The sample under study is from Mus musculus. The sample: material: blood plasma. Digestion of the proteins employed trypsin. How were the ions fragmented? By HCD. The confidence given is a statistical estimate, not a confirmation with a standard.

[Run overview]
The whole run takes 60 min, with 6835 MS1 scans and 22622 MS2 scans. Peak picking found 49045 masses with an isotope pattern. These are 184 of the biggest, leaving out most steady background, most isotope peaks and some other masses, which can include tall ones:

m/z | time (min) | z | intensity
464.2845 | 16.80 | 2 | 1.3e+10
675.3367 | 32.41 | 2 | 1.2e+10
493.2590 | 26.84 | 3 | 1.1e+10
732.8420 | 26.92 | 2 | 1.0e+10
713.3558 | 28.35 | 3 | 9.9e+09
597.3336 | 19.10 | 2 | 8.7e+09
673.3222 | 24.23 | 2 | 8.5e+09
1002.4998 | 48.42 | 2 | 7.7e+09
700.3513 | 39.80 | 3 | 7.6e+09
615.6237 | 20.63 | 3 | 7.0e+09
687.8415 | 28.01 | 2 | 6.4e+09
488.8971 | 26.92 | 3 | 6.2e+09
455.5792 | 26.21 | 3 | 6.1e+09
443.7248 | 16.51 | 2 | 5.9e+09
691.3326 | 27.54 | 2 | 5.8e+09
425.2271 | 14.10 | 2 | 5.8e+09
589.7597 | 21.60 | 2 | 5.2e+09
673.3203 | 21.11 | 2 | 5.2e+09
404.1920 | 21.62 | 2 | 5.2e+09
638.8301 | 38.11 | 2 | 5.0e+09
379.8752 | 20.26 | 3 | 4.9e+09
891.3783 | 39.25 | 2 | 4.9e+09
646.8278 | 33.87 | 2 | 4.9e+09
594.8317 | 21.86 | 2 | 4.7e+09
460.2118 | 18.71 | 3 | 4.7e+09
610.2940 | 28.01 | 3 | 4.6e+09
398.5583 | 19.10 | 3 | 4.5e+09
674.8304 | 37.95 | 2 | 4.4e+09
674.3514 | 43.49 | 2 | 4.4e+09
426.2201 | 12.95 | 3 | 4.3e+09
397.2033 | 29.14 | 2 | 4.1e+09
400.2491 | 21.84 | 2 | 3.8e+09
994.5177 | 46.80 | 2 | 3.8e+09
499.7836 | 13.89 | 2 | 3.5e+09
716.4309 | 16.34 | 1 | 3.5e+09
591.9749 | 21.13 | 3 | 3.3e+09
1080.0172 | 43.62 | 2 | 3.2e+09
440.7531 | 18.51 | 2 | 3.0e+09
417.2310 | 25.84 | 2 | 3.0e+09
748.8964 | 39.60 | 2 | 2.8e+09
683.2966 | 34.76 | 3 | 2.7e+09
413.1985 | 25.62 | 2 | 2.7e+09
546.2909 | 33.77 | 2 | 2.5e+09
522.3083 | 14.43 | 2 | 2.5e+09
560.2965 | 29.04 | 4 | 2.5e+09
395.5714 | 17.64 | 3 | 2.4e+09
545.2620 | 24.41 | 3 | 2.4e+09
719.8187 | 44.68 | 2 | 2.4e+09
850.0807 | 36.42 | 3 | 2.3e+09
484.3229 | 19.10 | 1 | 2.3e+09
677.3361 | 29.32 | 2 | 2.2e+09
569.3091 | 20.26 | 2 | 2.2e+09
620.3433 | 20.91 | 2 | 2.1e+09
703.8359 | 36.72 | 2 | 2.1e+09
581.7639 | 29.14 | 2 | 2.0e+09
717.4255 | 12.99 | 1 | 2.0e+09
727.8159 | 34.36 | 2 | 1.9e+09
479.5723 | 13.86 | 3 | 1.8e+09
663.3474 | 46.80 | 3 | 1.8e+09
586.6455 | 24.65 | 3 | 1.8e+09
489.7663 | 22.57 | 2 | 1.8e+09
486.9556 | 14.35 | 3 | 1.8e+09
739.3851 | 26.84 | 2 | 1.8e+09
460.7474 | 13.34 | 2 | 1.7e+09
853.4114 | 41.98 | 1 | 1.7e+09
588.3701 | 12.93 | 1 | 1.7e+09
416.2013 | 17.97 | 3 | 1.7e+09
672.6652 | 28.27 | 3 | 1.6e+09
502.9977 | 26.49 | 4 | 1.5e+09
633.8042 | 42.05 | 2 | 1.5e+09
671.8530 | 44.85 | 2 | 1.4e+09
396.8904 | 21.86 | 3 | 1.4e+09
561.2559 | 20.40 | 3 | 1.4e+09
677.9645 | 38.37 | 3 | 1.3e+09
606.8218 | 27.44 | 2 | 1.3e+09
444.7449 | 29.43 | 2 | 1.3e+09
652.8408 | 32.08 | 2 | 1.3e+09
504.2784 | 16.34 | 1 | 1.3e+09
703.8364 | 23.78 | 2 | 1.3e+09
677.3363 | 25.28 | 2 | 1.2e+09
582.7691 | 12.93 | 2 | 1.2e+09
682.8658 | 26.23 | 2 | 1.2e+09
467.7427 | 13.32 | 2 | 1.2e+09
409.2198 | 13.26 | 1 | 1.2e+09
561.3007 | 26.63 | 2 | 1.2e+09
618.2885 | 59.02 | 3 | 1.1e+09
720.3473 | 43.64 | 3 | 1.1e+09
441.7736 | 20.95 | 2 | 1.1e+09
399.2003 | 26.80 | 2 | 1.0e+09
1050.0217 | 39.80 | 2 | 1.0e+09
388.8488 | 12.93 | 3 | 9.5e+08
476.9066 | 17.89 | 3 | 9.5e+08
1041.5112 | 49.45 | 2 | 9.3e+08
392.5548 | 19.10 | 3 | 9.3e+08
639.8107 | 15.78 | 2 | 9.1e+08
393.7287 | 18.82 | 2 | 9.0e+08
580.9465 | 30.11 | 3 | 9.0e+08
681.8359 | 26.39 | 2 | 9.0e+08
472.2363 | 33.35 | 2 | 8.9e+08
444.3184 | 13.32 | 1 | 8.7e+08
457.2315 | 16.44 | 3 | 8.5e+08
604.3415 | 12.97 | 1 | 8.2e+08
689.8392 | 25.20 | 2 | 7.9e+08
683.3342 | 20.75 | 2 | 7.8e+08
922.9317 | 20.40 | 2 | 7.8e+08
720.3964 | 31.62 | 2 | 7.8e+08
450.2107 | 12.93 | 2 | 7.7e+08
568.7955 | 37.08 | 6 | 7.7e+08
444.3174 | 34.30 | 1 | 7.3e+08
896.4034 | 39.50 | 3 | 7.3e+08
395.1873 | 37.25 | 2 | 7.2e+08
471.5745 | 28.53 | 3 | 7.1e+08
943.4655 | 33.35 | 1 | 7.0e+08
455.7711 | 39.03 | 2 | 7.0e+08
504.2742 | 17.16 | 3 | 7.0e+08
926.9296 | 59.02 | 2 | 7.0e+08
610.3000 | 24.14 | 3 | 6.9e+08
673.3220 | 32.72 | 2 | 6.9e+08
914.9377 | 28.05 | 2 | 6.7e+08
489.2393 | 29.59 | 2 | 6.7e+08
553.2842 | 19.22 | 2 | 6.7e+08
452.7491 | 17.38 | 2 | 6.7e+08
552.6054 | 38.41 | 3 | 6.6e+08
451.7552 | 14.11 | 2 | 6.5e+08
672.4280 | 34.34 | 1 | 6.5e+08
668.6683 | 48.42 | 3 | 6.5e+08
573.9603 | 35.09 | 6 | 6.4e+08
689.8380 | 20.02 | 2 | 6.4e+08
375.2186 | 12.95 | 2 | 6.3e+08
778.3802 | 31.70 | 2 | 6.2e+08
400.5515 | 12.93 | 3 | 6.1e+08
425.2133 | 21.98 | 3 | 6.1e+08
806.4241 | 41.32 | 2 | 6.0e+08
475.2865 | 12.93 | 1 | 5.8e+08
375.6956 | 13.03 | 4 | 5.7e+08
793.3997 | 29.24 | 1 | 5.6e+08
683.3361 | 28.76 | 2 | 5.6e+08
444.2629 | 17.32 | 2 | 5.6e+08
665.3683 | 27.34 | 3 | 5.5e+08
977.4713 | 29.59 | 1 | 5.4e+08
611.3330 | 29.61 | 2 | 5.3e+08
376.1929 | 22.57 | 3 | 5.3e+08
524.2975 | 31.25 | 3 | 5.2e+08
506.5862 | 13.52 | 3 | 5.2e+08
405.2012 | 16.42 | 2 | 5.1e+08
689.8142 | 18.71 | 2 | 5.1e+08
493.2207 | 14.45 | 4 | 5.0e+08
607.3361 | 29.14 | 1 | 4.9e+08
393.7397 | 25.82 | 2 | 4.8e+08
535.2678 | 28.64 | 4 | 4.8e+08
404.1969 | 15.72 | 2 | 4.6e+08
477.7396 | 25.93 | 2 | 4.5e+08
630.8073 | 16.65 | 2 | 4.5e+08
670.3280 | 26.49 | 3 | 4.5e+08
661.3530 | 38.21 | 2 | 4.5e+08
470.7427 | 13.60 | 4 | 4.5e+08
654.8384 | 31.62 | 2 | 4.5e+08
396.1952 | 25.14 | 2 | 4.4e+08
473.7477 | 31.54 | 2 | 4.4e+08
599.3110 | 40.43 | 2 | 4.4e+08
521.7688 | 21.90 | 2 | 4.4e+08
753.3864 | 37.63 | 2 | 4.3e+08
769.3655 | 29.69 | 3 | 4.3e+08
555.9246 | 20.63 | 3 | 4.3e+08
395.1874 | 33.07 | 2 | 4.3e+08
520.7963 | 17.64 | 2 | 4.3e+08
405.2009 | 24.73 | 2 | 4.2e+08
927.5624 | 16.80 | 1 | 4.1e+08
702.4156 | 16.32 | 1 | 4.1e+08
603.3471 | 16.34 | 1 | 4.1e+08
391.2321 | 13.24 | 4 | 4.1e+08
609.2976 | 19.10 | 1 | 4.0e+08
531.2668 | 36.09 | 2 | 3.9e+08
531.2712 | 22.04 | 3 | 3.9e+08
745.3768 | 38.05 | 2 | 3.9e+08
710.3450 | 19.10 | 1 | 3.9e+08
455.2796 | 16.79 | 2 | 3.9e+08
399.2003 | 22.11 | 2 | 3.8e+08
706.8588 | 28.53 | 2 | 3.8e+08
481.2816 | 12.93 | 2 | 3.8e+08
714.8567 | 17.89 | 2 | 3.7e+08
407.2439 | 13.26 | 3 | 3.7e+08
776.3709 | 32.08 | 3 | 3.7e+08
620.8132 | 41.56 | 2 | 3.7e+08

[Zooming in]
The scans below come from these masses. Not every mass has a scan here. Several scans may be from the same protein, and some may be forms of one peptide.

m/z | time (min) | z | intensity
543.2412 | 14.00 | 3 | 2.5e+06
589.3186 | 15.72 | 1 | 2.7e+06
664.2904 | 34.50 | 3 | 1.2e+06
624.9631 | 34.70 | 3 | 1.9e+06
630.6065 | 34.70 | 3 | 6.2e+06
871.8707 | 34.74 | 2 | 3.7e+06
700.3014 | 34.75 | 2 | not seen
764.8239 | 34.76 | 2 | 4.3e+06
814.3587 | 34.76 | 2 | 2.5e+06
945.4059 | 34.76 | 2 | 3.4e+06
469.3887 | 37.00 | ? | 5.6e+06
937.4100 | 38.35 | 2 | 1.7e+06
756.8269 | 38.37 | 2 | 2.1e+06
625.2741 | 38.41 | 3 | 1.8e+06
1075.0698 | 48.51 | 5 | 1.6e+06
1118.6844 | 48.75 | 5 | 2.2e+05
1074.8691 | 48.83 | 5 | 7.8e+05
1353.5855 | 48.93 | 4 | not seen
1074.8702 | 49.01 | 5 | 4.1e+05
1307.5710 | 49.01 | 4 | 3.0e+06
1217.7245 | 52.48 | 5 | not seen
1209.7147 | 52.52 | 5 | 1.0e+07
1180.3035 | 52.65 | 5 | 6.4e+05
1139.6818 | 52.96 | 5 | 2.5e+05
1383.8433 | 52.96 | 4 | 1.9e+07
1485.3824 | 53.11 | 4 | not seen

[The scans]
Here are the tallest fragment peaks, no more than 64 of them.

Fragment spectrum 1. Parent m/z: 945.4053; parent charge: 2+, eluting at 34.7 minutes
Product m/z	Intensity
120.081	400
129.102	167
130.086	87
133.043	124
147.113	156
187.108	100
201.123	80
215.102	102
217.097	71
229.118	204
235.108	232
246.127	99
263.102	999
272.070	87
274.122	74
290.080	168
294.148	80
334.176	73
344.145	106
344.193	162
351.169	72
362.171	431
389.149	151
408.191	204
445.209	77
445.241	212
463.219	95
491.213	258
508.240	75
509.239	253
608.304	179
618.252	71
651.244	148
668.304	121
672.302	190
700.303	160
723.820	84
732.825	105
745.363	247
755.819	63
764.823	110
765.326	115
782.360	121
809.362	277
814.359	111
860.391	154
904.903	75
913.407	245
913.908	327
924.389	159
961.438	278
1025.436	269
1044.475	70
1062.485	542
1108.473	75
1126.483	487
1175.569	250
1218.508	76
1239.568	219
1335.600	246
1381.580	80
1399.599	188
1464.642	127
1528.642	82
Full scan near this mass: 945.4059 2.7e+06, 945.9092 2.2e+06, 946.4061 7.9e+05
Proposed sequence: FDVEC[Carbamidomethyl]LTTDHYTGGM[Oxidation]K
Confidence: 99%
Protein: Ceruloplasmin (Cp, Q61147)
Ion assignments: {"120.081": "F immonium", "129.102": "y1-H2O+", "130.086": "y1-NH3+", "133.043": "C(cam) immonium", "147.113": "y1+", "187.108": "internal DV-CO", "201.123": "internal VE-CO", "215.102": "internal DV", "229.118": "internal VE", "235.108": "a2+", "246.127": "internal C[Carbamidomethyl]L-CO", "263.102": "b2+", "272.070": "internal EC[Carbamidomethyl]-H2O", "274.122": "internal C[Carbamidomethyl]L", "290.080": "internal EC[Carbamidomethyl]", "294.148": "y2+", "334.176": "a3+", "344.145": "internal DVE", "344.193": "y4-CH4SO+", "351.169": "y3+", "362.171": "b3+", "389.149": "internal VEC[Carbamidomethyl]", "408.191": "y4+", "445.241": "y5-CH4SO+", "463.219": "a4+", "491.213": "b4+", "509.239": "y5+", "608.304": "y6-CH4SO+", "651.244": "b5+", "668.304": "y12-CH4SO++", "672.302": "y6+", "700.303": "y12++", "732.825": "y13-CH4SO++", "745.363": "y7-CH4SO+", "755.819": "y13-H2O++", "764.823": "y13++", "765.326": "y13++ 13C", "782.360": "y14-CH4SO++", "809.362": "y7+", "814.359": "y14++", "860.391": "y8-CH4SO+", "913.407": "parent-CH4SO++", "913.908": "parent-CH4SO++ 13C", "924.389": "y8+", "961.438": "y9-CH4SO+", "1025.436": "y9+", "1062.485": "y10-CH4SO+", "1108.473": "y10-H2O+", "1126.483": "y10+", "1175.569": "y11-CH4SO+", "1218.508": "b10+", "1239.568": "y11+", "1335.600": "y12-CH4SO+", "1381.580": "b11+", "1399.599": "y12+", "1464.642": "y13-CH4SO+", "1528.642": "y13+"}

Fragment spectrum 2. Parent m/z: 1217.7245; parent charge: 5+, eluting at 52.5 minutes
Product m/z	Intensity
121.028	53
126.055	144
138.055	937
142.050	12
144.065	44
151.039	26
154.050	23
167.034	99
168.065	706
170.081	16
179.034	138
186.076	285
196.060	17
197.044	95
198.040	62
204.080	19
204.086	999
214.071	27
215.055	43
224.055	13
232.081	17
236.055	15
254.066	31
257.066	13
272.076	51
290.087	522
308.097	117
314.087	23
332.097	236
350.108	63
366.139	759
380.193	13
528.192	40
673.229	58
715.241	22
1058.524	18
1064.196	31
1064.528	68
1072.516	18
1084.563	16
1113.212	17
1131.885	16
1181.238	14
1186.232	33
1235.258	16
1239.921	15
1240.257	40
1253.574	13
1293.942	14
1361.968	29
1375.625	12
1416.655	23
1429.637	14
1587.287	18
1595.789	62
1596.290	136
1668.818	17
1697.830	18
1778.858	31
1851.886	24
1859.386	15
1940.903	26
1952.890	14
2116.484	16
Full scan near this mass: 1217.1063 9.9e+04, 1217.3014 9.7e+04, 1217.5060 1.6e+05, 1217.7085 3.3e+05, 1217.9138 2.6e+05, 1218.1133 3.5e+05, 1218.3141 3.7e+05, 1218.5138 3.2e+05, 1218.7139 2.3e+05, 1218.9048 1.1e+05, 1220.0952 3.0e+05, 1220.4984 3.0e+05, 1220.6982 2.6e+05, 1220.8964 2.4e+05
Proposed sequence: not identified

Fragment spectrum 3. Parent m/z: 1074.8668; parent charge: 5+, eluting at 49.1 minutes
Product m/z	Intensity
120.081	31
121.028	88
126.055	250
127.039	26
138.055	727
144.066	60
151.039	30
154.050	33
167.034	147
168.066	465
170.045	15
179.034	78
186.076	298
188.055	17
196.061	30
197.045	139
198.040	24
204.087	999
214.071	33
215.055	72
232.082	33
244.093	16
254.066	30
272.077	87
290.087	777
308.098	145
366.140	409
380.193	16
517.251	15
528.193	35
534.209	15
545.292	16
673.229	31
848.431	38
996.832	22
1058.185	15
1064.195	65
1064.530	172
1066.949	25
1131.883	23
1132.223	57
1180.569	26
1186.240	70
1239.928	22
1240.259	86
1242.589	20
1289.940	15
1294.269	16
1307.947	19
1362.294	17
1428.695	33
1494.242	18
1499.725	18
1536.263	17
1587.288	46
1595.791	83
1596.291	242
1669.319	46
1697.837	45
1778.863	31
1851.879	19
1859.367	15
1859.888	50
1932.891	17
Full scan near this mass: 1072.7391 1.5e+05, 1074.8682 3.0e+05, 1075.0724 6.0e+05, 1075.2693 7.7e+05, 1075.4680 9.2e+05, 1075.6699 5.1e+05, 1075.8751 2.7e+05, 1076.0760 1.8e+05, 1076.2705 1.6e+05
Proposed sequence: no peptide assigned

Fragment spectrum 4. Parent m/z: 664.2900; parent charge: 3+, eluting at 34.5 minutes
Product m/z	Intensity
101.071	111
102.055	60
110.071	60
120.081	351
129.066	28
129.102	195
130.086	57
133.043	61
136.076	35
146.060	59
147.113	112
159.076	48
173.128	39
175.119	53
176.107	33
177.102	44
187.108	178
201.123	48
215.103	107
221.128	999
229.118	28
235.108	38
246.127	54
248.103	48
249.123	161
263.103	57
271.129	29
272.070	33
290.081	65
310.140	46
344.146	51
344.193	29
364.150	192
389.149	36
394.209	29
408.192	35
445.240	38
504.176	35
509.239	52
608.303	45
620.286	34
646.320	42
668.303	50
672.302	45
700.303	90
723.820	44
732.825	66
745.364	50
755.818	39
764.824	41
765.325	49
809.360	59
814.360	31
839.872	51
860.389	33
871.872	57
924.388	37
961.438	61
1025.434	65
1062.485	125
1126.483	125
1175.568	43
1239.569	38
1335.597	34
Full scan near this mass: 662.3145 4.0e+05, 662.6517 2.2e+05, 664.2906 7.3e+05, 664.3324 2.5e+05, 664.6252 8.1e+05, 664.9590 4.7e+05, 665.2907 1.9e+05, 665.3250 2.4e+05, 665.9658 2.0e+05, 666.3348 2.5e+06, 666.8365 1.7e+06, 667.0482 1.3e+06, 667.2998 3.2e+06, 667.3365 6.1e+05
Against scan 1, this peptide measures about 101.05 Da heavier. The peaks in common include that scan's y7+, y8+, y9+, y10+, y11+, y12++, y13++ and y14++. Moved by the same mass: that scan's b2+ to 364.150 (b3+ here).
Proposed sequence: TFDVEC[Carbamidomethyl]LTTDHYTGGM[Oxidation]K
Confidence: 99%
Protein: Ceruloplasmin (Cp, Q61147)
Ion assignments: {"102.055": "E immonium", "110.071": "H immonium", "120.081": "F immonium", "129.102": "y1-H2O+", "130.086": "y1-NH3+", "133.043": "C(cam) immonium", "136.076": "Y immonium", "147.113": "y1+", "159.076": "internal TG", "187.108": "internal DV-CO", "201.123": "internal VE-CO", "215.103": "internal DV", "221.128": "a2+", "229.118": "internal VE", "235.108": "internal FD-CO", "249.123": "b2+", "263.103": "internal FD", "272.070": "internal EC[Carbamidomethyl]-H2O", "290.081": "internal EC[Carbamidomethyl]", "344.146": "internal DVE", "344.193": "y4-CH4SO+", "364.150": "b3+", "389.149": "internal VEC[Carbamidomethyl]", "408.192": "y4+", "445.240": "y5-CH4SO+", "504.176": "internal DVEC[Carbamidomethyl]", "509.239": "y5+", "608.303": "y6-CH4SO+", "620.286": "y11++", "668.303": "y12-CH4SO++", "672.302": "y6+", "700.303": "y12++", "732.825": "y13-CH4SO++", "745.364": "y7-CH4SO+", "755.818": "y13-H2O++", "764.824": "y13++", "765.325": "y13++ 13C", "809.360": "y7+", "814.360": "y14++", "839.872": "y15-CH4SO++", "860.389": "y8-CH4SO+", "871.872": "y15++", "924.388": "y8+", "961.438": "y9-CH4SO+", "1025.434": "y9+", "1062.485": "y10-CH4SO+", "1126.483": "y10+", "1175.568": "y11-CH4SO+", "1239.569": "y11+", "1335.597": "y12-CH4SO+"}

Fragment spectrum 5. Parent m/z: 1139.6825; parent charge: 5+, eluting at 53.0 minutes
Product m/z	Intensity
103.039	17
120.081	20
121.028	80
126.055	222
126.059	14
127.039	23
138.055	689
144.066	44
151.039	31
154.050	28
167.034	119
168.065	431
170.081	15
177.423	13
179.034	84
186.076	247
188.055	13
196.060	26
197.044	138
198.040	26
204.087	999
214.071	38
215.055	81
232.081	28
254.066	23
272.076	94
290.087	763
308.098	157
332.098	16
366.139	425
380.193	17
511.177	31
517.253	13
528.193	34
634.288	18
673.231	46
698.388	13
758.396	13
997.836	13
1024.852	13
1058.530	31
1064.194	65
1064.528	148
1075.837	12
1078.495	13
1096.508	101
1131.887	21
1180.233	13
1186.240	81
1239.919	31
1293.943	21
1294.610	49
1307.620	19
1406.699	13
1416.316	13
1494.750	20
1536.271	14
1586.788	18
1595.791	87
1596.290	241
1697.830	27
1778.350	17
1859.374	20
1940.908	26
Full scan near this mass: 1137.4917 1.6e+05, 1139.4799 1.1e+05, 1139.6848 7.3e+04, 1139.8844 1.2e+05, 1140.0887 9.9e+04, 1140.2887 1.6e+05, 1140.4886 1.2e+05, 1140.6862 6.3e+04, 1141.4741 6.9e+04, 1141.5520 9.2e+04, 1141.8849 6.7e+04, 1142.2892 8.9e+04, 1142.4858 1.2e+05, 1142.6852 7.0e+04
Proposed sequence: no reliable match

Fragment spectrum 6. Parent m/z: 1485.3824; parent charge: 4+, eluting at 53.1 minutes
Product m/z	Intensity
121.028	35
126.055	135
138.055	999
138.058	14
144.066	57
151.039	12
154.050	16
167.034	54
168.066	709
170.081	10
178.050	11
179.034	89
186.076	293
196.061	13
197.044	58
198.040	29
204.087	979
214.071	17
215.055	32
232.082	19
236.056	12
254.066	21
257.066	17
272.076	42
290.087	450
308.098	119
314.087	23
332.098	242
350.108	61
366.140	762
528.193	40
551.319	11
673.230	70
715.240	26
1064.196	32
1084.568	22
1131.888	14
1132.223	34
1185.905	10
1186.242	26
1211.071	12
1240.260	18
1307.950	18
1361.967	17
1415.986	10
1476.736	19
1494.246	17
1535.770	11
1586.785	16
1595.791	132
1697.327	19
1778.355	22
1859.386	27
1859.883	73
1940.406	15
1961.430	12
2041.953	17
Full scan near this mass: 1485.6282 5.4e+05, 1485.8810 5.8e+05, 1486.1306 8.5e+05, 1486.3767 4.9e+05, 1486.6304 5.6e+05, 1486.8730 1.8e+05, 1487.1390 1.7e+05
Proposed sequence: none found

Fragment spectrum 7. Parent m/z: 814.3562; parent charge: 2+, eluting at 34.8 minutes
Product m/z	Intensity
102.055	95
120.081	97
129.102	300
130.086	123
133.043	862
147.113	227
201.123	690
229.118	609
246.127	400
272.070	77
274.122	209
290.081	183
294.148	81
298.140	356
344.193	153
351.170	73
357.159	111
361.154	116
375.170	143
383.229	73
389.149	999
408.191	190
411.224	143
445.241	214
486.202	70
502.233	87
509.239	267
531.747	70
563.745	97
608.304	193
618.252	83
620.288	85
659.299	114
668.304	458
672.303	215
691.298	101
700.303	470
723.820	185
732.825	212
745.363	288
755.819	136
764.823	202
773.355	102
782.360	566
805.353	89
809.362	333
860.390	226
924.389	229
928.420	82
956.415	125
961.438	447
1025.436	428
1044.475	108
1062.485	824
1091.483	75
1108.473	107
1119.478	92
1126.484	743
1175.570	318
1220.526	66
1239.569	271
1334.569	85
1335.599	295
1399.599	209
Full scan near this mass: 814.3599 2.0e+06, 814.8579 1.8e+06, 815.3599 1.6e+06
Relative to scan 1, the neutral mass is about 262.10 Da lighter. The two peak together, so the shorter may have broken off the longer in the ion source. Recurring here: scan 1's y7+, y8+, y9+, y10+, y11+, y12+, y12++ and y13++. Moved by the same mass: scan 1's b4+ to 229.118 (b2+ here), b5+ to 389.149 (b3+ here), b10+ to 956.415 (b8+ here), b11+ to 1119.478 (b9+ here).
Proposed sequence: VEC[Carbamidomethyl]LTTDHYTGGM[Oxidation]K
Confidence: 99%
Protein: Ceruloplasmin (Cp, Q61147)
Ion assignments: {"102.055": "E immonium", "129.102": "y1-H2O+", "130.086": "y1-NH3+", "133.043": "C(cam) immonium", "147.113": "y1+", "201.123": "a2+", "229.118": "b2+", "246.127": "internal C[Carbamidomethyl]L-CO", "272.070": "internal EC[Carbamidomethyl]-H2O", "274.122": "internal C[Carbamidomethyl]L", "290.081": "internal EC[Carbamidomethyl]", "294.148": "y2+", "344.193": "y4-CH4SO+", "351.170": "y3+", "357.159": "internal C[Carbamidomethyl]LT-H2O", "361.154": "a3+", "375.170": "internal C[Carbamidomethyl]LT", "389.149": "b3+", "408.191": "y4+", "445.241": "y5-CH4SO+", "502.233": "b4+", "509.239": "y5+", "531.747": "y10-CH4SO++", "563.745": "y10++", "608.304": "y6-CH4SO+", "620.288": "y11++", "668.304": "y12-CH4SO++", "672.303": "y6+", "691.298": "y12-H2O++", "700.303": "y12++", "732.825": "y13-CH4SO++", "745.363": "y7-CH4SO+", "755.819": "y13-H2O++", "764.823": "y13++", "782.360": "parent-CH4SO++", "805.353": "parent-H2O++", "809.362": "y7+", "860.390": "y8-CH4SO+", "924.389": "y8+", "928.420": "a8+", "956.415": "b8+", "961.438": "y9-CH4SO+", "1025.436": "y9+", "1062.485": "y10-CH4SO+", "1091.483": "a9+", "1108.473": "y10-H2O+", "1119.478": "b9+", "1126.484": "y10+", "1175.570": "y11-CH4SO+", "1220.526": "b10+", "1239.569": "y11+", "1334.569": "b12+", "1335.599": "y12-CH4SO+", "1399.599": "y12+"}

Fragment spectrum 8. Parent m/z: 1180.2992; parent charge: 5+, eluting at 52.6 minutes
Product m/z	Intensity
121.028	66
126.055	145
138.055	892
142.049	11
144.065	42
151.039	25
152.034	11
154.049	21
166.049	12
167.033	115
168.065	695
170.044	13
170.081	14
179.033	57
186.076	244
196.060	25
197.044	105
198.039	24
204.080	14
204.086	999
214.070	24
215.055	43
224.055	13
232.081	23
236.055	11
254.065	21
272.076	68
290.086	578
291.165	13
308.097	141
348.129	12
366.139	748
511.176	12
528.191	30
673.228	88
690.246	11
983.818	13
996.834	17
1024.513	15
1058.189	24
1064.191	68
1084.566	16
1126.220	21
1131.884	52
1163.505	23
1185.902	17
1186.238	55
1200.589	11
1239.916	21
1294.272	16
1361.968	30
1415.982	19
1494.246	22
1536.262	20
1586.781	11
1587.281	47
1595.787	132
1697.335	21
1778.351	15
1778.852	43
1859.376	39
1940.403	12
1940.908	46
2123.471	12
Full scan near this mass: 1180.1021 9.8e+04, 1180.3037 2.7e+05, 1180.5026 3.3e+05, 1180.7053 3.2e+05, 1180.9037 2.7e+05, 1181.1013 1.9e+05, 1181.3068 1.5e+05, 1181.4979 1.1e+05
Proposed sequence: no peptide assigned

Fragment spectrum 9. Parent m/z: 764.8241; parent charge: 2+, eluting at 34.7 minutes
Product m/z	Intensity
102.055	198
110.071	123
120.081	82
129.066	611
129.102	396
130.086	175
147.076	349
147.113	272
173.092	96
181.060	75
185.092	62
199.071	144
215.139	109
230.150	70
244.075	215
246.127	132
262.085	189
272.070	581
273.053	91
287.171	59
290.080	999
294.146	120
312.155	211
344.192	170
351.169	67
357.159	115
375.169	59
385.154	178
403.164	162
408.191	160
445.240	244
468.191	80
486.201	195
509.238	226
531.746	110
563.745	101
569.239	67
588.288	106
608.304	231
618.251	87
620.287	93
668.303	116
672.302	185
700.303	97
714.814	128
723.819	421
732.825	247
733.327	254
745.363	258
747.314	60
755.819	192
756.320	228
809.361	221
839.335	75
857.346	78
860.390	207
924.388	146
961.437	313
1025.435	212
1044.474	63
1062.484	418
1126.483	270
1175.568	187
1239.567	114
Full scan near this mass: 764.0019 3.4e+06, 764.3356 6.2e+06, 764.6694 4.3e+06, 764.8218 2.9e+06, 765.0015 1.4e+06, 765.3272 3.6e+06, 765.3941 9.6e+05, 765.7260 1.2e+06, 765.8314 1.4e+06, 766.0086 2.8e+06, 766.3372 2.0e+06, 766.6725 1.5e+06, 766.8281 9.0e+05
Against scan 7, this peptide measures about 99.06 Da lighter. The two peak together, so the shorter may have broken off the longer in the ion source. Shared peaks include scan 7's y7+, y8+, y9+, y10+, y10++, y11+, y11++ and y12++. Shifted by that mass: scan 7's b3+ to 290.080 (b2+ here), b4+ to 403.164 (b3+ here), b8+ to 857.346 (b7+ here).
Proposed sequence: EC[Carbamidomethyl]LTTDHYTGGM[Oxidation]K
Confidence: 99%
Protein: Ceruloplasmin (Cp, Q61147)
Ion assignments: {"102.055": "a1+", "110.071": "H immonium", "129.102": "y1-H2O+", "130.086": "y1-NH3+", "147.113": "y1+", "215.139": "internal LT", "230.150": "y2-CH4SO+", "262.085": "a2+", "272.070": "b2-H2O+", "287.171": "y3-CH4SO+", "290.080": "b2+", "294.146": "y2+", "344.192": "y4-CH4SO+", "351.169": "y3+", "375.169": "a3+", "385.154": "b3-H2O+", "403.164": "b3+", "408.191": "y4+", "445.240": "y5-CH4SO+", "486.201": "b4-H2O+", "509.238": "y5+", "531.746": "y10-CH4SO++", "563.745": "y10++", "588.288": "y11-CH4SO++", "608.304": "y6-CH4SO+", "618.251": "b11++", "620.287": "y11++", "668.303": "y12-CH4SO++", "672.302": "y6+", "700.303": "y12++", "732.825": "parent-CH4SO++", "733.327": "parent-CH4SO++ 13C", "745.363": "y7-CH4SO+", "755.819": "parent-H2O++", "756.320": "parent-H2O++ 13C", "809.361": "y7+", "839.335": "b7-H2O+", "857.346": "b7+", "860.390": "y8-CH4SO+", "924.388": "y8+", "961.437": "y9-CH4SO+", "1025.435": "y9+", "1062.484": "y10-CH4SO+", "1126.483": "y10+", "1175.568": "y11-CH4SO+", "1239.567": "y11+"}

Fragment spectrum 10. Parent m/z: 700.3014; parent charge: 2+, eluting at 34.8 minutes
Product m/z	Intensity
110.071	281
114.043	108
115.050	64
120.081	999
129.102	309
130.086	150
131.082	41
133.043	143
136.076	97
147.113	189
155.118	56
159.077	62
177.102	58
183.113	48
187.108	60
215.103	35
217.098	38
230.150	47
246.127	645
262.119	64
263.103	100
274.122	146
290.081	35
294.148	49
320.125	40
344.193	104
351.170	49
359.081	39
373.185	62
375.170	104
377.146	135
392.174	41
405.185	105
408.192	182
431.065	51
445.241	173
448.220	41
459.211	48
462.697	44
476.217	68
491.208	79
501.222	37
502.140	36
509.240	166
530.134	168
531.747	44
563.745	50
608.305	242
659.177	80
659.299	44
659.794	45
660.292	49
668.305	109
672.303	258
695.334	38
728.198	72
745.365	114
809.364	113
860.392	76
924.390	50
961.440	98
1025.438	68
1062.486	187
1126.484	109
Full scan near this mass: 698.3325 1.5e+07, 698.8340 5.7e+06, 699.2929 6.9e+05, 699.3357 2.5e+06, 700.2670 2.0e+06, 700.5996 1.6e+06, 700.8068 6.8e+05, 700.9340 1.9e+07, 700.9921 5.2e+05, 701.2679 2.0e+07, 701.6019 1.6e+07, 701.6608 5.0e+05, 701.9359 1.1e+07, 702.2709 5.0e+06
Relative to scan 9, the neutral mass is about 129.05 Da lighter. Recurring here: that scan's y4+, y5+, y6+, y7+, y8+, y9+, y10+ and y10++. Shifted by that mass: that scan's b3+ to 274.122 (b2+ here).
Proposed sequence: C[Carbamidomethyl]LTTDHYTGGM[Oxidation]K
Confidence: 99%
Protein: Ceruloplasmin (Cp, Q61147)
Ion assignments: {"110.071": "H immonium", "115.050": "internal GG", "129.102": "y1-H2O+", "130.086": "y1-NH3+", "131.082": "internal TG-CO", "133.043": "a1+", "136.076": "Y immonium", "147.113": "y1+", "159.077": "internal TG", "230.150": "y2-CH4SO+", "246.127": "a2+", "274.122": "b2+", "294.148": "y2+", "344.193": "y4-CH4SO+", "351.170": "y3+", "373.185": "y7-CH4SO++", "375.170": "b3+", "405.185": "y7++", "408.192": "y4+", "445.241": "y5-CH4SO+", "448.220": "a4+", "462.697": "y8++", "476.217": "b4+", "509.240": "y5+", "531.747": "y10-CH4SO++", "563.745": "y10++", "608.305": "y6-CH4SO+", "668.305": "parent-CH4SO++", "672.303": "y6+", "745.365": "y7-CH4SO+", "809.364": "y7+", "860.392": "y8-CH4SO+", "924.390": "y8+", "961.440": "y9-CH4SO+", "1025.438": "y9+", "1062.486": "y10-CH4SO+", "1126.484": "y10+"}

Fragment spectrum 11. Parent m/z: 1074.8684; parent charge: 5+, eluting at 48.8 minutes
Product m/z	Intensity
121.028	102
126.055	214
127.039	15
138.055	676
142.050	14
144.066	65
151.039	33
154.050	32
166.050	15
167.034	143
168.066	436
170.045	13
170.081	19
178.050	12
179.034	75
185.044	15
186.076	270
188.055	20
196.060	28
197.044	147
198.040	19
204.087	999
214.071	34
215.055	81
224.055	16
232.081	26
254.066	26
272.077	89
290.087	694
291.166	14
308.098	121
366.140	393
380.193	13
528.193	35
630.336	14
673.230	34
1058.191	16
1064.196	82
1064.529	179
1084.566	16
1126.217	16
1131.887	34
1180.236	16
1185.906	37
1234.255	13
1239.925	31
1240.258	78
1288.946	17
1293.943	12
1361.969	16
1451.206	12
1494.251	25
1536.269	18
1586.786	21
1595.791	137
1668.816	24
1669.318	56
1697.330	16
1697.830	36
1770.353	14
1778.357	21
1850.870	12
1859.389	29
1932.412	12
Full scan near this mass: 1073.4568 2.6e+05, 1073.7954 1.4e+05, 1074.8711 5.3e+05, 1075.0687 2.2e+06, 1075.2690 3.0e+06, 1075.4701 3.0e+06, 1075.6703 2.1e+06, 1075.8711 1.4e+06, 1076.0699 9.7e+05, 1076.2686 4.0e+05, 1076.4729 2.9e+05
Proposed sequence: no reliable match

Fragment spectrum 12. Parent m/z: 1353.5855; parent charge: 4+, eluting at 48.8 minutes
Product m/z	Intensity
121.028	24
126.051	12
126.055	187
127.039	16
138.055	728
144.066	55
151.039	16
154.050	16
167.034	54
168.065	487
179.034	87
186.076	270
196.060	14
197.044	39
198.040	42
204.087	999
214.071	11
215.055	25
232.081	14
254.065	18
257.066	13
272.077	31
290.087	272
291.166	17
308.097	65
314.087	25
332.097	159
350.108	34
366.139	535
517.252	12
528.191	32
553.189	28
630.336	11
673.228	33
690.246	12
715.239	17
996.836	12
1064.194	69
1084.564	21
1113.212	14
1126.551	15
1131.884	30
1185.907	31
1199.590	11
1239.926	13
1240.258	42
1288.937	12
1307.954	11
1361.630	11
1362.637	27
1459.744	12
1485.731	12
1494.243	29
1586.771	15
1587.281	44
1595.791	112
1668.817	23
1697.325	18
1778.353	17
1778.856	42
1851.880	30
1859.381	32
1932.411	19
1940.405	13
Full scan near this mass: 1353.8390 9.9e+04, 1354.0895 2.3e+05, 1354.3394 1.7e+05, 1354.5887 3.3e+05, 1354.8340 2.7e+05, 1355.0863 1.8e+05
Proposed sequence: ELHHLQEQN[Glycan:HexNAc5Hex4Fuc1NeuGc2]VSNVFLDKEEFFIGSK
Confidence: 90%
Protein: Ceruloplasmin (Cp, Q61147)
Ion assignments: {"138.055": "ox HexNAc fragment", "144.066": "ox HexNAc fragment", "168.065": "ox HexNAc-2H2O", "186.076": "ox HexNAc-H2O", "204.087": "ox HexNAc", "290.087": "ox NeuGc-H2O", "291.166": "y3+", "308.097": "ox NeuGc", "366.139": "ox HexHexNAc", "517.252": "b4+", "528.191": "ox Hex2HexNAc", "630.336": "b5+", "1064.194": "Y1+++", "1084.564": "y9+", "1131.884": "Y2+++", "1185.907": "Y3+++", "1199.590": "y10+", "1239.926": "Y4+++", "1240.258": "Y4+++ 13C", "1459.744": "y12+", "1494.243": "Y0++", "1595.791": "Y1++", "1668.817": "Y1+Fuc++", "1697.325": "Y2++", "1778.353": "Y3++", "1778.856": "Y3++ 13C", "1859.381": "Y4++", "1940.405": "Y5++"}

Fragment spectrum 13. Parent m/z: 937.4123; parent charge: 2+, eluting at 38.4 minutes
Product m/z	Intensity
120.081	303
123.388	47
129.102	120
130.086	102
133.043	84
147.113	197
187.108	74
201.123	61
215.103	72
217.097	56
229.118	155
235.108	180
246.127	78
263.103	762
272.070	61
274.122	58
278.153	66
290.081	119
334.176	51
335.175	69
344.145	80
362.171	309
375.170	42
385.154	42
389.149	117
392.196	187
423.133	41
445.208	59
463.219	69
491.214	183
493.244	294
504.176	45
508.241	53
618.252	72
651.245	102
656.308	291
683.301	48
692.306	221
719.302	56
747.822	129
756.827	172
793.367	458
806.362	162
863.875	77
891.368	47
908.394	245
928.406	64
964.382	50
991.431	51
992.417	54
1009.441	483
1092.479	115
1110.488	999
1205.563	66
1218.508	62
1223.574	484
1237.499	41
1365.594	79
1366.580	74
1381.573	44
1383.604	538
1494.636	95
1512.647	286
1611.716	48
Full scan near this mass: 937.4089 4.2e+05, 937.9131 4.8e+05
Compared with scan 1, the neutral mass is about 15.99 Da lighter. Recurring here: scan 1's b2+, b3+, b4+, b5+, b10+, b11+ and y1+. Moved by the same mass: that scan's y2+ to 278.153, y3+ to 335.175, y4+ to 392.196, y5+ to 493.244, y6+ to 656.308.
Proposed sequence: FDVEC[Carbamidomethyl]LTTDHYTGGMK
Confidence: 99%
Protein: Ceruloplasmin (Cp, Q61147)
Ion assignments: {"120.081": "F immonium", "129.102": "y1-H2O+", "130.086": "y1-NH3+", "133.043": "C(cam) immonium", "147.113": "y1+", "187.108": "internal DV-CO", "201.123": "internal VE-CO", "215.103": "internal DV", "229.118": "internal VE", "235.108": "a2+", "246.127": "internal C[Carbamidomethyl]L-CO", "263.103": "b2+", "272.070": "internal EC[Carbamidomethyl]-H2O", "274.122": "internal C[Carbamidomethyl]L", "278.153": "y2+", "290.081": "internal EC[Carbamidomethyl]", "334.176": "a3+", "335.175": "y3+", "344.145": "internal DVE", "362.171": "b3+", "375.170": "y4-NH3+", "389.149": "internal VEC[Carbamidomethyl]", "392.196": "y4+", "463.219": "a4+", "491.214": "b4+", "493.244": "y5+", "504.176": "internal DVEC[Carbamidomethyl]", "651.245": "b5+", "656.308": "y6+", "683.301": "y12-H2O++", "692.306": "y12++", "747.822": "y13-H2O++", "756.827": "y13++", "793.367": "y7+", "806.362": "y14++", "863.875": "y15++", "891.368": "y8-NH3+", "908.394": "y8+", "928.406": "parent-H2O++", "991.431": "y9-H2O+", "992.417": "y9-NH3+", "1009.441": "y9+", "1092.479": "y10-H2O+", "1110.488": "y10+", "1205.563": "y11-H2O+", "1218.508": "b10+", "1223.574": "y11+", "1365.594": "y12-H2O+", "1366.580": "y12-NH3+", "1381.573": "b11+", "1383.604": "y12+", "1494.636": "y13-H2O+", "1512.647": "y13+", "1611.716": "y14+"}

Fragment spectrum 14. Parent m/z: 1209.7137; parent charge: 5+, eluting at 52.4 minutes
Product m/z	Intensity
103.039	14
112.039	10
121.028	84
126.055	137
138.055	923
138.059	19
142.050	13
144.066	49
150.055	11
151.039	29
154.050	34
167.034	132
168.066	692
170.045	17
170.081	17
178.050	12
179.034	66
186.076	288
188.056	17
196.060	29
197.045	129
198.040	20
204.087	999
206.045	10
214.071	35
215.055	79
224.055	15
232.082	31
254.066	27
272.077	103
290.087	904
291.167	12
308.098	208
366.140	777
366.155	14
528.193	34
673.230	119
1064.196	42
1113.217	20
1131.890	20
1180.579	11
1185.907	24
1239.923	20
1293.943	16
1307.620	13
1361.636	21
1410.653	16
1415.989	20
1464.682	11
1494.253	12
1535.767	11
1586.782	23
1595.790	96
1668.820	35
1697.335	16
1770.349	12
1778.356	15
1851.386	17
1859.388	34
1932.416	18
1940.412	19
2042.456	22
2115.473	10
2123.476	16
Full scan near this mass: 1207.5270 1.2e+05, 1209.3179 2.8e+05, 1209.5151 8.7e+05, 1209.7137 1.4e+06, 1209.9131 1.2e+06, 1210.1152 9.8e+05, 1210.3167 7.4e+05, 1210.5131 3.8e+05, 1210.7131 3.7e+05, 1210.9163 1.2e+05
Proposed sequence: unidentified

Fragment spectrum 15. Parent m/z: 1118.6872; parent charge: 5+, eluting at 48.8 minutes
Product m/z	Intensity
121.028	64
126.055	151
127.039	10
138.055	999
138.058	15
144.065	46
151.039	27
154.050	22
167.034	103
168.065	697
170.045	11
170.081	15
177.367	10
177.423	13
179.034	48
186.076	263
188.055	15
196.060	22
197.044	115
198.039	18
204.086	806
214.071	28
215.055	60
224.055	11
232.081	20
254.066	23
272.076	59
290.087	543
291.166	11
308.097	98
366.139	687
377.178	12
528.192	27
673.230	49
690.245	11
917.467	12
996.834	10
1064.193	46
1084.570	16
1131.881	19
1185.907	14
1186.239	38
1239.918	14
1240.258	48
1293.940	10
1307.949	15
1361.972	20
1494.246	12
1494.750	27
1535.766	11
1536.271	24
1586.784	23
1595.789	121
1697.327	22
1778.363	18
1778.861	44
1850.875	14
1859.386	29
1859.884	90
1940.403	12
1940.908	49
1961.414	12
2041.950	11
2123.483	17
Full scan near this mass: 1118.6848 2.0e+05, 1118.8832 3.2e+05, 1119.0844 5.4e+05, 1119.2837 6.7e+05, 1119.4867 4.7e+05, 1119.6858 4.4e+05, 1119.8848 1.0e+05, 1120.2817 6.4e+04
Proposed sequence: unknown

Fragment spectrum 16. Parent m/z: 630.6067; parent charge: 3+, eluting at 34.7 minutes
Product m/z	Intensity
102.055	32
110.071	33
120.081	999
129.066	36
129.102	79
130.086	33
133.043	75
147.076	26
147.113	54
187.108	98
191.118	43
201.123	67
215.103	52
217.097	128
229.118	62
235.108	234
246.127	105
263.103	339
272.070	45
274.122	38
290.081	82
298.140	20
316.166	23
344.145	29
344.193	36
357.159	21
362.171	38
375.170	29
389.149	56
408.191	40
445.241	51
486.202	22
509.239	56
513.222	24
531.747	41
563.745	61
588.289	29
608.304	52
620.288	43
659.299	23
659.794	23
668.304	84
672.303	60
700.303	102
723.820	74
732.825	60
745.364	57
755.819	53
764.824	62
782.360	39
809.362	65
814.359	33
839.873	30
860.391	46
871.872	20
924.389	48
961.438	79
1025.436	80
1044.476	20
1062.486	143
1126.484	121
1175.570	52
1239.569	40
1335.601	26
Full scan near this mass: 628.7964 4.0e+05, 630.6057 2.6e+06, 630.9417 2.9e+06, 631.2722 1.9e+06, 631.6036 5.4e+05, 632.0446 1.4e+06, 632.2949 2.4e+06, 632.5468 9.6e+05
Same neutral mass as scan 1, in a different charge state and at about the same time. Recurring here: that scan's y7+, y8+, y9+, y10+, y11+, y12++, y13++ and y14++.
Proposed sequence: FDVEC[Carbamidomethyl]LTTDHYTGGM[Oxidation]K
Confidence: 99%
Protein: Ceruloplasmin (Cp, Q61147)
Ion assignments: {"102.055": "E immonium", "110.071": "H immonium", "120.081": "F immonium", "129.102": "y1-H2O+", "130.086": "y1-NH3+", "133.043": "C(cam) immonium", "147.113": "y1+", "187.108": "internal DV-CO", "201.123": "internal VE-CO", "215.103": "internal DV", "229.118": "internal VE", "235.108": "a2+", "246.127": "internal C[Carbamidomethyl]L-CO", "263.103": "b2+", "272.070": "internal EC[Carbamidomethyl]-H2O", "274.122": "internal C[Carbamidomethyl]L", "290.081": "internal EC[Carbamidomethyl]", "344.145": "internal DVE", "344.193": "y4-CH4SO+", "357.159": "internal C[Carbamidomethyl]LT-H2O", "362.171": "b3+", "375.170": "internal C[Carbamidomethyl]LT", "389.149": "internal VEC[Carbamidomethyl]", "408.191": "y4+", "445.241": "y5-CH4SO+", "509.239": "y5+", "513.222": "y9++", "531.747": "y10-CH4SO++", "563.745": "y10++", "588.289": "y11-CH4SO++", "608.304": "y6-CH4SO+", "620.288": "y11++", "668.304": "y12-CH4SO++", "672.303": "y6+", "700.303": "y12++", "732.825": "y13-CH4SO++", "745.364": "y7-CH4SO+", "755.819": "y13-H2O++", "764.824": "y13++", "782.360": "y14-CH4SO++", "809.362": "y7+", "814.359": "y14++", "839.873": "y15-CH4SO++", "860.391": "y8-CH4SO+", "871.872": "y15++", "924.389": "y8+", "961.438": "y9-CH4SO+", "1025.436": "y9+", "1062.486": "y10-CH4SO+", "1126.484": "y10+", "1175.570": "y11-CH4SO+", "1239.569": "y11+", "1335.601": "y12-CH4SO+"}

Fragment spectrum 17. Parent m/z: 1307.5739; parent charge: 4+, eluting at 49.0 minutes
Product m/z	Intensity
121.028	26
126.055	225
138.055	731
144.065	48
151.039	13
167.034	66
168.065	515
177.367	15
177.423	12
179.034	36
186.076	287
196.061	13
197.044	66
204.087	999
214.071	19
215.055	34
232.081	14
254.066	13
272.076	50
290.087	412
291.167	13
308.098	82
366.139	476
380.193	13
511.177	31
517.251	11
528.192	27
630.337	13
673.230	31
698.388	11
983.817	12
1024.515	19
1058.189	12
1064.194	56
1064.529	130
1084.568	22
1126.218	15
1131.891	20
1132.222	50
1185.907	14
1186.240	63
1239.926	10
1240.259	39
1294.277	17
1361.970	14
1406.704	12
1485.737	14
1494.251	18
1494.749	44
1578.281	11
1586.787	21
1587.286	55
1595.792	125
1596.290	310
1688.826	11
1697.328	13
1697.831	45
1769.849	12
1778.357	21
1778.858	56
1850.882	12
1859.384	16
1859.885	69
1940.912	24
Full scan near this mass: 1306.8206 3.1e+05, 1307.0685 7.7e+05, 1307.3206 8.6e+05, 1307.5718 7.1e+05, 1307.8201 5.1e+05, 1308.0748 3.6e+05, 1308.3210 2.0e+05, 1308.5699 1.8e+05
Proposed sequence: ELHHLQEQNVSNVFLDKEEFFIGSK plus an N-glycan near 2239 Da; its composition is open, taking the precursor as the M+1 isotope peak
Confidence: 90%
Protein: Ceruloplasmin (Cp, Q61147)
Ion assignments: {"138.055": "ox HexNAc fragment", "144.065": "ox HexNAc fragment", "168.065": "ox HexNAc-2H2O", "186.076": "ox HexNAc-H2O", "204.087": "ox HexNAc", "291.167": "y3+", "366.139": "ox HexHexNAc", "380.193": "b3+", "517.251": "b4+", "528.192": "ox Hex2HexNAc", "630.337": "b5+", "698.388": "y6+", "1064.194": "Y1+++", "1064.529": "Y1+++ 13C", "1084.568": "y9+", "1131.891": "Y2+++", "1132.222": "Y2+++ 13C", "1185.907": "Y3+++", "1239.926": "Y4+++", "1240.259": "Y4+++ 13C", "1494.251": "Y0++", "1494.749": "Y0++ 13C", "1595.792": "Y1++", "1596.290": "Y1++ 13C", "1697.328": "Y2++", "1697.831": "Y2++ 13C", "1778.357": "Y3++", "1778.858": "Y3++ 13C", "1859.384": "Y4++", "1859.885": "Y4++ 13C"}

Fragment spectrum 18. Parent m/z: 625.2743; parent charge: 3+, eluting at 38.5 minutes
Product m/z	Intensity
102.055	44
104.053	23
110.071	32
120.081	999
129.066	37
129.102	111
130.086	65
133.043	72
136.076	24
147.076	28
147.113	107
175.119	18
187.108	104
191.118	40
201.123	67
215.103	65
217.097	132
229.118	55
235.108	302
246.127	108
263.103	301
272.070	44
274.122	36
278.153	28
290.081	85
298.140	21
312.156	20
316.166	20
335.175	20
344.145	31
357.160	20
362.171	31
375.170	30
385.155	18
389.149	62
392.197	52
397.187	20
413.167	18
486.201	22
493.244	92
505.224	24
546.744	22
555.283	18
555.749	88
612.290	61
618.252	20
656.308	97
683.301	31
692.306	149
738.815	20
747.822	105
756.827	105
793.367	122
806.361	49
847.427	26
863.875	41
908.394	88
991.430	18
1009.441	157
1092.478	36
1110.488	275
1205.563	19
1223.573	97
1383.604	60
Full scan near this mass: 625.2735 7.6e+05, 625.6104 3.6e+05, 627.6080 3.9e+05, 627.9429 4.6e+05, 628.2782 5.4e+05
The same neutral mass as scan 13, at another charge and at about the same time. Recurring here: scan 13's y9+, y10+, y11+, y12+, y12++, y13++, y14++ and y15++.
Proposed sequence: FDVEC[Carbamidomethyl]LTTDHYTGGMK
Confidence: 99%
Protein: Ceruloplasmin (Cp, Q61147)
Ion assignments: {"102.055": "E immonium", "104.053": "M immonium", "110.071": "H immonium", "120.081": "F immonium", "129.102": "y1-H2O+", "130.086": "y1-NH3+", "133.043": "C(cam) immonium", "136.076": "Y immonium", "147.113": "y1+", "187.108": "internal DV-CO", "201.123": "internal VE-CO", "215.103": "internal DV", "229.118": "internal VE", "235.108": "a2+", "246.127": "internal C[Carbamidomethyl]L-CO", "263.103": "b2+", "272.070": "internal EC[Carbamidomethyl]-H2O", "274.122": "internal C[Carbamidomethyl]L", "278.153": "y2+", "290.081": "internal EC[Carbamidomethyl]", "335.175": "y3+", "344.145": "internal DVE", "362.171": "b3+", "375.170": "y4-NH3+", "389.149": "internal VEC[Carbamidomethyl]", "392.197": "y4+", "397.187": "y7++", "493.244": "y5+", "505.224": "y9++", "546.744": "y10-H2O++", "555.749": "y10++", "612.290": "y11++", "656.308": "y6+", "683.301": "y12-H2O++", "692.306": "y12++", "747.822": "y13-H2O++", "756.827": "y13++", "793.367": "y7+", "806.361": "y14++", "863.875": "y15++", "908.394": "y8+", "991.430": "y9-H2O+", "1009.441": "y9+", "1092.478": "y10-H2O+", "1110.488": "y10+", "1205.563": "y11-H2O+", "1223.573": "y11+", "1383.604": "y12+"}

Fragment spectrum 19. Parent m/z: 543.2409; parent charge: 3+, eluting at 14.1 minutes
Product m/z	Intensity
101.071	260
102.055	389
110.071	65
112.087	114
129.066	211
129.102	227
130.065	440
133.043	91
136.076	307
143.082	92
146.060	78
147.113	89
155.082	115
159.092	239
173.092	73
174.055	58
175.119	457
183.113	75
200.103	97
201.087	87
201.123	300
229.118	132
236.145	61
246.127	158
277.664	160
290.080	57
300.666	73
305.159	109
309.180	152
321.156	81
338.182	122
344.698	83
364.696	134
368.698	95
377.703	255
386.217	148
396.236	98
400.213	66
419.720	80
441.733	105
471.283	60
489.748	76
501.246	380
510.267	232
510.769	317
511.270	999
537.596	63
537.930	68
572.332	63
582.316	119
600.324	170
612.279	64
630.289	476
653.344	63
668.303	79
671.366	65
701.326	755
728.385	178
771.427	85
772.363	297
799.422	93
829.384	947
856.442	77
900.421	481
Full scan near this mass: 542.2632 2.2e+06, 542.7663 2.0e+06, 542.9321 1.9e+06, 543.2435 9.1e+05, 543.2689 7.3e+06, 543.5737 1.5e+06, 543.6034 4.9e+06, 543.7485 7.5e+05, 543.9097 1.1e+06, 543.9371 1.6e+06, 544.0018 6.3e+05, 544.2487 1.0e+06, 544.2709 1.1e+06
Proposed sequence: no peptide assigned

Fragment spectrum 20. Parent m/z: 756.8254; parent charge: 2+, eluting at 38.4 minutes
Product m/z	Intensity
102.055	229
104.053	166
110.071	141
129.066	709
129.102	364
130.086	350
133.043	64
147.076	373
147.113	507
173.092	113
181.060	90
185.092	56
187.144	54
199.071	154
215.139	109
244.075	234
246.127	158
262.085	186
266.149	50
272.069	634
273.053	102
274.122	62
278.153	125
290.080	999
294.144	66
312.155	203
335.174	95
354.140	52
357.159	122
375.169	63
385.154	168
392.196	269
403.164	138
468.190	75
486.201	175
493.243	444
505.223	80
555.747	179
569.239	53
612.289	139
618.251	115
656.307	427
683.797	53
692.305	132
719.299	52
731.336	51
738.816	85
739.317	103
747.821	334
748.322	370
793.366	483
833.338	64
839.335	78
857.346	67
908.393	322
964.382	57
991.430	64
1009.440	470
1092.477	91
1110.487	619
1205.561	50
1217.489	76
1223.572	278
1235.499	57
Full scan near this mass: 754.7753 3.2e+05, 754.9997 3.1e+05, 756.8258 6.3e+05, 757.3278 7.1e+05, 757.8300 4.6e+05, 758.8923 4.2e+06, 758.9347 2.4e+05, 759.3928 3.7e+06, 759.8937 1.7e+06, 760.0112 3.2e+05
Against scan 9, this peptide measures about 16.00 Da lighter. The peaks in common include scan 9's b2+, b3+, b7+, b11++ and y1+. Moved by the same mass: that scan's y2+ to 278.153, y3+ to 335.174, y4+ to 392.196, y5+ to 493.243, y6+ to 656.307.
Proposed sequence: EC[Carbamidomethyl]LTTDHYTGGMK
Confidence: 99%
Protein: Ceruloplasmin (Cp, Q61147)
Ion assignments: {"102.055": "a1+", "104.053": "M immonium", "110.071": "H immonium", "129.102": "y1-H2O+", "130.086": "y1-NH3+", "133.043": "C(cam) immonium", "147.113": "y1+", "187.144": "internal LT-CO", "215.139": "internal LT", "246.127": "internal C[Carbamidomethyl]L-CO", "262.085": "a2+", "272.069": "b2-H2O+", "274.122": "internal C[Carbamidomethyl]L", "278.153": "y2+", "290.080": "b2+", "335.174": "y3+", "354.140": "internal TDH", "375.169": "a3+", "385.154": "b3-H2O+", "392.196": "y4+", "403.164": "b3+", "486.201": "b4-H2O+", "493.243": "y5+", "505.223": "y9++", "555.747": "y10++", "612.289": "y11++", "618.251": "b11++", "656.307": "y6+", "683.797": "y12-NH3++", "692.305": "y12++", "747.821": "parent-H2O++", "748.322": "parent-H2O++ 13C", "793.366": "y7+", "839.335": "b7-H2O+", "857.346": "b7+", "908.393": "y8+", "991.430": "y9-H2O+", "1009.440": "y9+", "1092.477": "y10-H2O+", "1110.487": "y10+", "1205.561": "y11-H2O+", "1217.489": "b11-H2O+", "1223.572": "y11+", "1235.499": "b11+"}

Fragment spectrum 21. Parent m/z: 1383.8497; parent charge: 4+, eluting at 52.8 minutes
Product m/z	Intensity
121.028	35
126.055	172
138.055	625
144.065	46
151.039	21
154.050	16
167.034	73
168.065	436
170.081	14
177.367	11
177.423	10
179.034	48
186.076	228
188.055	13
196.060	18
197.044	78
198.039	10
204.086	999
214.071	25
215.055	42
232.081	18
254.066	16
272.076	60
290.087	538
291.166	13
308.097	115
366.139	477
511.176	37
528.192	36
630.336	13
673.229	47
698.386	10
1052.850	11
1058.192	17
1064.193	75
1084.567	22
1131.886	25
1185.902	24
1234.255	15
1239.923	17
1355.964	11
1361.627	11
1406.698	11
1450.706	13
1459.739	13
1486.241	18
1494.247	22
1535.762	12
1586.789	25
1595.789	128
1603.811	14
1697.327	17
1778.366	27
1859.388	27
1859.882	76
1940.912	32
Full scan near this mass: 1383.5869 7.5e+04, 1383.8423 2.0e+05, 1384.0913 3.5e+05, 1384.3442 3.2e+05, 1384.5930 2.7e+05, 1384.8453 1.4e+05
Proposed sequence: ELHHLQEQN[Glycan:HexNAc4Hex5NeuGc3]VSNVFLDKEEFFIGSK with an M+1 precursor
Confidence: 90%
Protein: Ceruloplasmin (Cp, Q61147)
Ion assignments: {"138.055": "ox HexNAc fragment", "144.065": "ox HexNAc fragment", "168.065": "ox HexNAc-2H2O", "186.076": "ox HexNAc-H2O", "204.086": "ox HexNAc", "290.087": "ox NeuGc-H2O", "291.166": "y3+", "308.097": "ox NeuGc", "366.139": "ox HexHexNAc", "528.192": "ox Hex2HexNAc", "630.336": "b5+", "698.386": "y6+", "1064.193": "Y1+++", "1084.567": "y9+", "1131.886": "Y2+++", "1185.902": "Y3+++", "1239.923": "Y4+++", "1459.739": "y12+", "1494.247": "Y0++", "1595.789": "Y1++", "1697.327": "Y2++", "1778.366": "Y3++", "1859.388": "Y4++", "1859.882": "Y4++ 13C"}

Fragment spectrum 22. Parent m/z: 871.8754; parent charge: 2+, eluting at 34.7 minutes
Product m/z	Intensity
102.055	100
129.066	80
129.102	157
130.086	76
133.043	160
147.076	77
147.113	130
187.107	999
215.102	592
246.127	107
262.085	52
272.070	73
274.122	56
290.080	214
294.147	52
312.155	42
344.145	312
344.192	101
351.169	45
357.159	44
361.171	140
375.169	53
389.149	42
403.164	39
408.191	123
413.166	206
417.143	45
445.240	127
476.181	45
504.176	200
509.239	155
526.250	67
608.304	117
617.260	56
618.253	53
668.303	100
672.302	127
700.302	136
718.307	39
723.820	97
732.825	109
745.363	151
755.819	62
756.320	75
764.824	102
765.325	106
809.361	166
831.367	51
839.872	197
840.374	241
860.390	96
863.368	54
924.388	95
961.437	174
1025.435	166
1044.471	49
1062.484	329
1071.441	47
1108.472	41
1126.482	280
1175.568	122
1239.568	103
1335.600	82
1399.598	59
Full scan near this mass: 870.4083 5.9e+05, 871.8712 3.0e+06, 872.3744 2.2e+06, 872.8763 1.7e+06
Relative to scan 7, the neutral mass is about 115.04 Da heavier. The two peak together, so the shorter may have broken off the longer in the ion source. The peaks in common include that scan's y7+, y8+, y9+, y10+, y11+, y12+, y12++ and y13++. Shifted by that mass: that scan's b3+ to 504.176 (b4+ here), b4+ to 617.260 (b5+ here), b8+ to 1071.441 (b9+ here).
Proposed sequence: DVEC[Carbamidomethyl]LTTDHYTGGM[Oxidation]K
Confidence: 99%
Protein: Ceruloplasmin (Cp, Q61147)
Ion assignments: {"102.055": "E immonium", "129.102": "y1-H2O+", "130.086": "y1-NH3+", "133.043": "C(cam) immonium", "147.113": "y1+", "187.107": "a2+", "215.102": "b2+", "246.127": "internal C[Carbamidomethyl]L-CO", "262.085": "internal GGM[Oxidation]", "272.070": "internal EC[Carbamidomethyl]-H2O", "274.122": "internal C[Carbamidomethyl]L", "290.080": "internal EC[Carbamidomethyl]", "294.147": "y2+", "344.145": "b3+", "344.192": "y4-CH4SO+", "351.169": "y3+", "357.159": "internal C[Carbamidomethyl]LT-H2O", "375.169": "internal C[Carbamidomethyl]LT", "389.149": "internal VEC[Carbamidomethyl]", "403.164": "internal EC[Carbamidomethyl]L", "408.191": "y4+", "445.240": "y5-CH4SO+", "476.181": "a4+", "504.176": "b4+", "509.239": "y5+", "608.304": "y6-CH4SO+", "617.260": "b5+", "668.303": "y12-CH4SO++", "672.302": "y6+", "700.302": "y12++", "718.307": "b6+", "732.825": "y13-CH4SO++", "745.363": "y7-CH4SO+", "755.819": "y13-H2O++", "756.320": "y13-H2O++ 13C", "764.824": "y13++", "765.325": "y13++ 13C", "809.361": "y7+", "839.872": "parent-CH4SO++", "840.374": "parent-CH4SO++ 13C", "860.390": "y8-CH4SO+", "924.388": "y8+", "961.437": "y9-CH4SO+", "1025.435": "y9+", "1062.484": "y10-CH4SO+", "1071.441": "b9+", "1108.472": "y10-H2O+", "1126.482": "y10+", "1175.568": "y11-CH4SO+", "1239.568": "y11+", "1335.600": "y12-CH4SO+", "1399.598": "y12+"}

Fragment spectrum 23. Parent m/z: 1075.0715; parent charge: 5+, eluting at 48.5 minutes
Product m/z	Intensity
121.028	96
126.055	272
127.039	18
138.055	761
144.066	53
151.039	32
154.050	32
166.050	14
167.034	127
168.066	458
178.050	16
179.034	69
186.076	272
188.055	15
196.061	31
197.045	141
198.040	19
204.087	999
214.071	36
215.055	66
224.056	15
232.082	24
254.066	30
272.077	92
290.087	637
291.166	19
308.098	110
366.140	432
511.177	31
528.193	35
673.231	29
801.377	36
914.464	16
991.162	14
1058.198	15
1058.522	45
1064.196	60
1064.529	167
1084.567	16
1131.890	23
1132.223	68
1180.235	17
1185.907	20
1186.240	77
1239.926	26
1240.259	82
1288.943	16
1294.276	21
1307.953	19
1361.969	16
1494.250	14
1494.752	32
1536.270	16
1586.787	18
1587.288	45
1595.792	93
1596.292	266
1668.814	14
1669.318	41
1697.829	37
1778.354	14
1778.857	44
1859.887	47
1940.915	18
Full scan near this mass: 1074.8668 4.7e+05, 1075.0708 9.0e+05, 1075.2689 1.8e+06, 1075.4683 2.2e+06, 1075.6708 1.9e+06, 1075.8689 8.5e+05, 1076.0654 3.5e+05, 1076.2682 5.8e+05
Proposed sequence: no confident match

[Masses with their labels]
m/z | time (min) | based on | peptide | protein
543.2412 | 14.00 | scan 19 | unknown | -
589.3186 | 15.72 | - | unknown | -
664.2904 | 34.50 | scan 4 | TFDVEC[Carbamidomethyl]LTTDHYTGGM[Oxidation]K | Cp
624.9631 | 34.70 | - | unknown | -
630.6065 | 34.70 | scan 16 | FDVEC[Carbamidomethyl]LTTDHYTGGM[Oxidation]K | Cp
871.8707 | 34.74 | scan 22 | DVEC[Carbamidomethyl]LTTDHYTGGM[Oxidation]K | Cp
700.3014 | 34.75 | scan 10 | C[Carbamidomethyl]LTTDHYTGGM[Oxidation]K | Cp
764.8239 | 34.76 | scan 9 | EC[Carbamidomethyl]LTTDHYTGGM[Oxidation]K | Cp
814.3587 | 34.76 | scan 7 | VEC[Carbamidomethyl]LTTDHYTGGM[Oxidation]K | Cp
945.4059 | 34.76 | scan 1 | FDVEC[Carbamidomethyl]LTTDHYTGGM[Oxidation]K | Cp
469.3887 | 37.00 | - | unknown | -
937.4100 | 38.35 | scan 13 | FDVEC[Carbamidomethyl]LTTDHYTGGMK | Cp
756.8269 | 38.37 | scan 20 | EC[Carbamidomethyl]LTTDHYTGGMK | Cp
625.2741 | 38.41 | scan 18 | FDVEC[Carbamidomethyl]LTTDHYTGGMK | Cp
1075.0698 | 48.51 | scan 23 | unknown | -
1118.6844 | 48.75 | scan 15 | unknown | -
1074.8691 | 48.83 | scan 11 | unknown | -
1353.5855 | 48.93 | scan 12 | ELHHLQEQN[Glycan:HexNAc5Hex4Fuc1NeuGc2]VSNVFLDKEEFFIGSK | Cp
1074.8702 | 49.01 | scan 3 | unknown | -
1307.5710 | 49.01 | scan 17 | ELHHLQEQNVSNVFLDKEEFFIGSK carrying about 2239 Da of N-glycan of unsettled composition, taking the precursor as the M+1 isotope peak | Cp
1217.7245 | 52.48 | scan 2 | unknown | -
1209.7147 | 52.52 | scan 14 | unknown | -
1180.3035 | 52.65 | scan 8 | unknown | -
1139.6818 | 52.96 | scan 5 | unknown | -
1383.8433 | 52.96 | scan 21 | ELHHLQEQN[Glycan:HexNAc4Hex5NeuGc3]VSNVFLDKEEFFIGSK with an M+1 precursor | Cp
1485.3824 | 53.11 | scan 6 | unknown | -

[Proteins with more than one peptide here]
- Scans 1, 4, 7, 9, 10, 12, 13, 16, 17, 18, 20, 21 and 22: 7 peptides of Ceruloplasmin (Cp, Q61147). These scans cover residues 689-705 and 749-773 of its 1061 residues.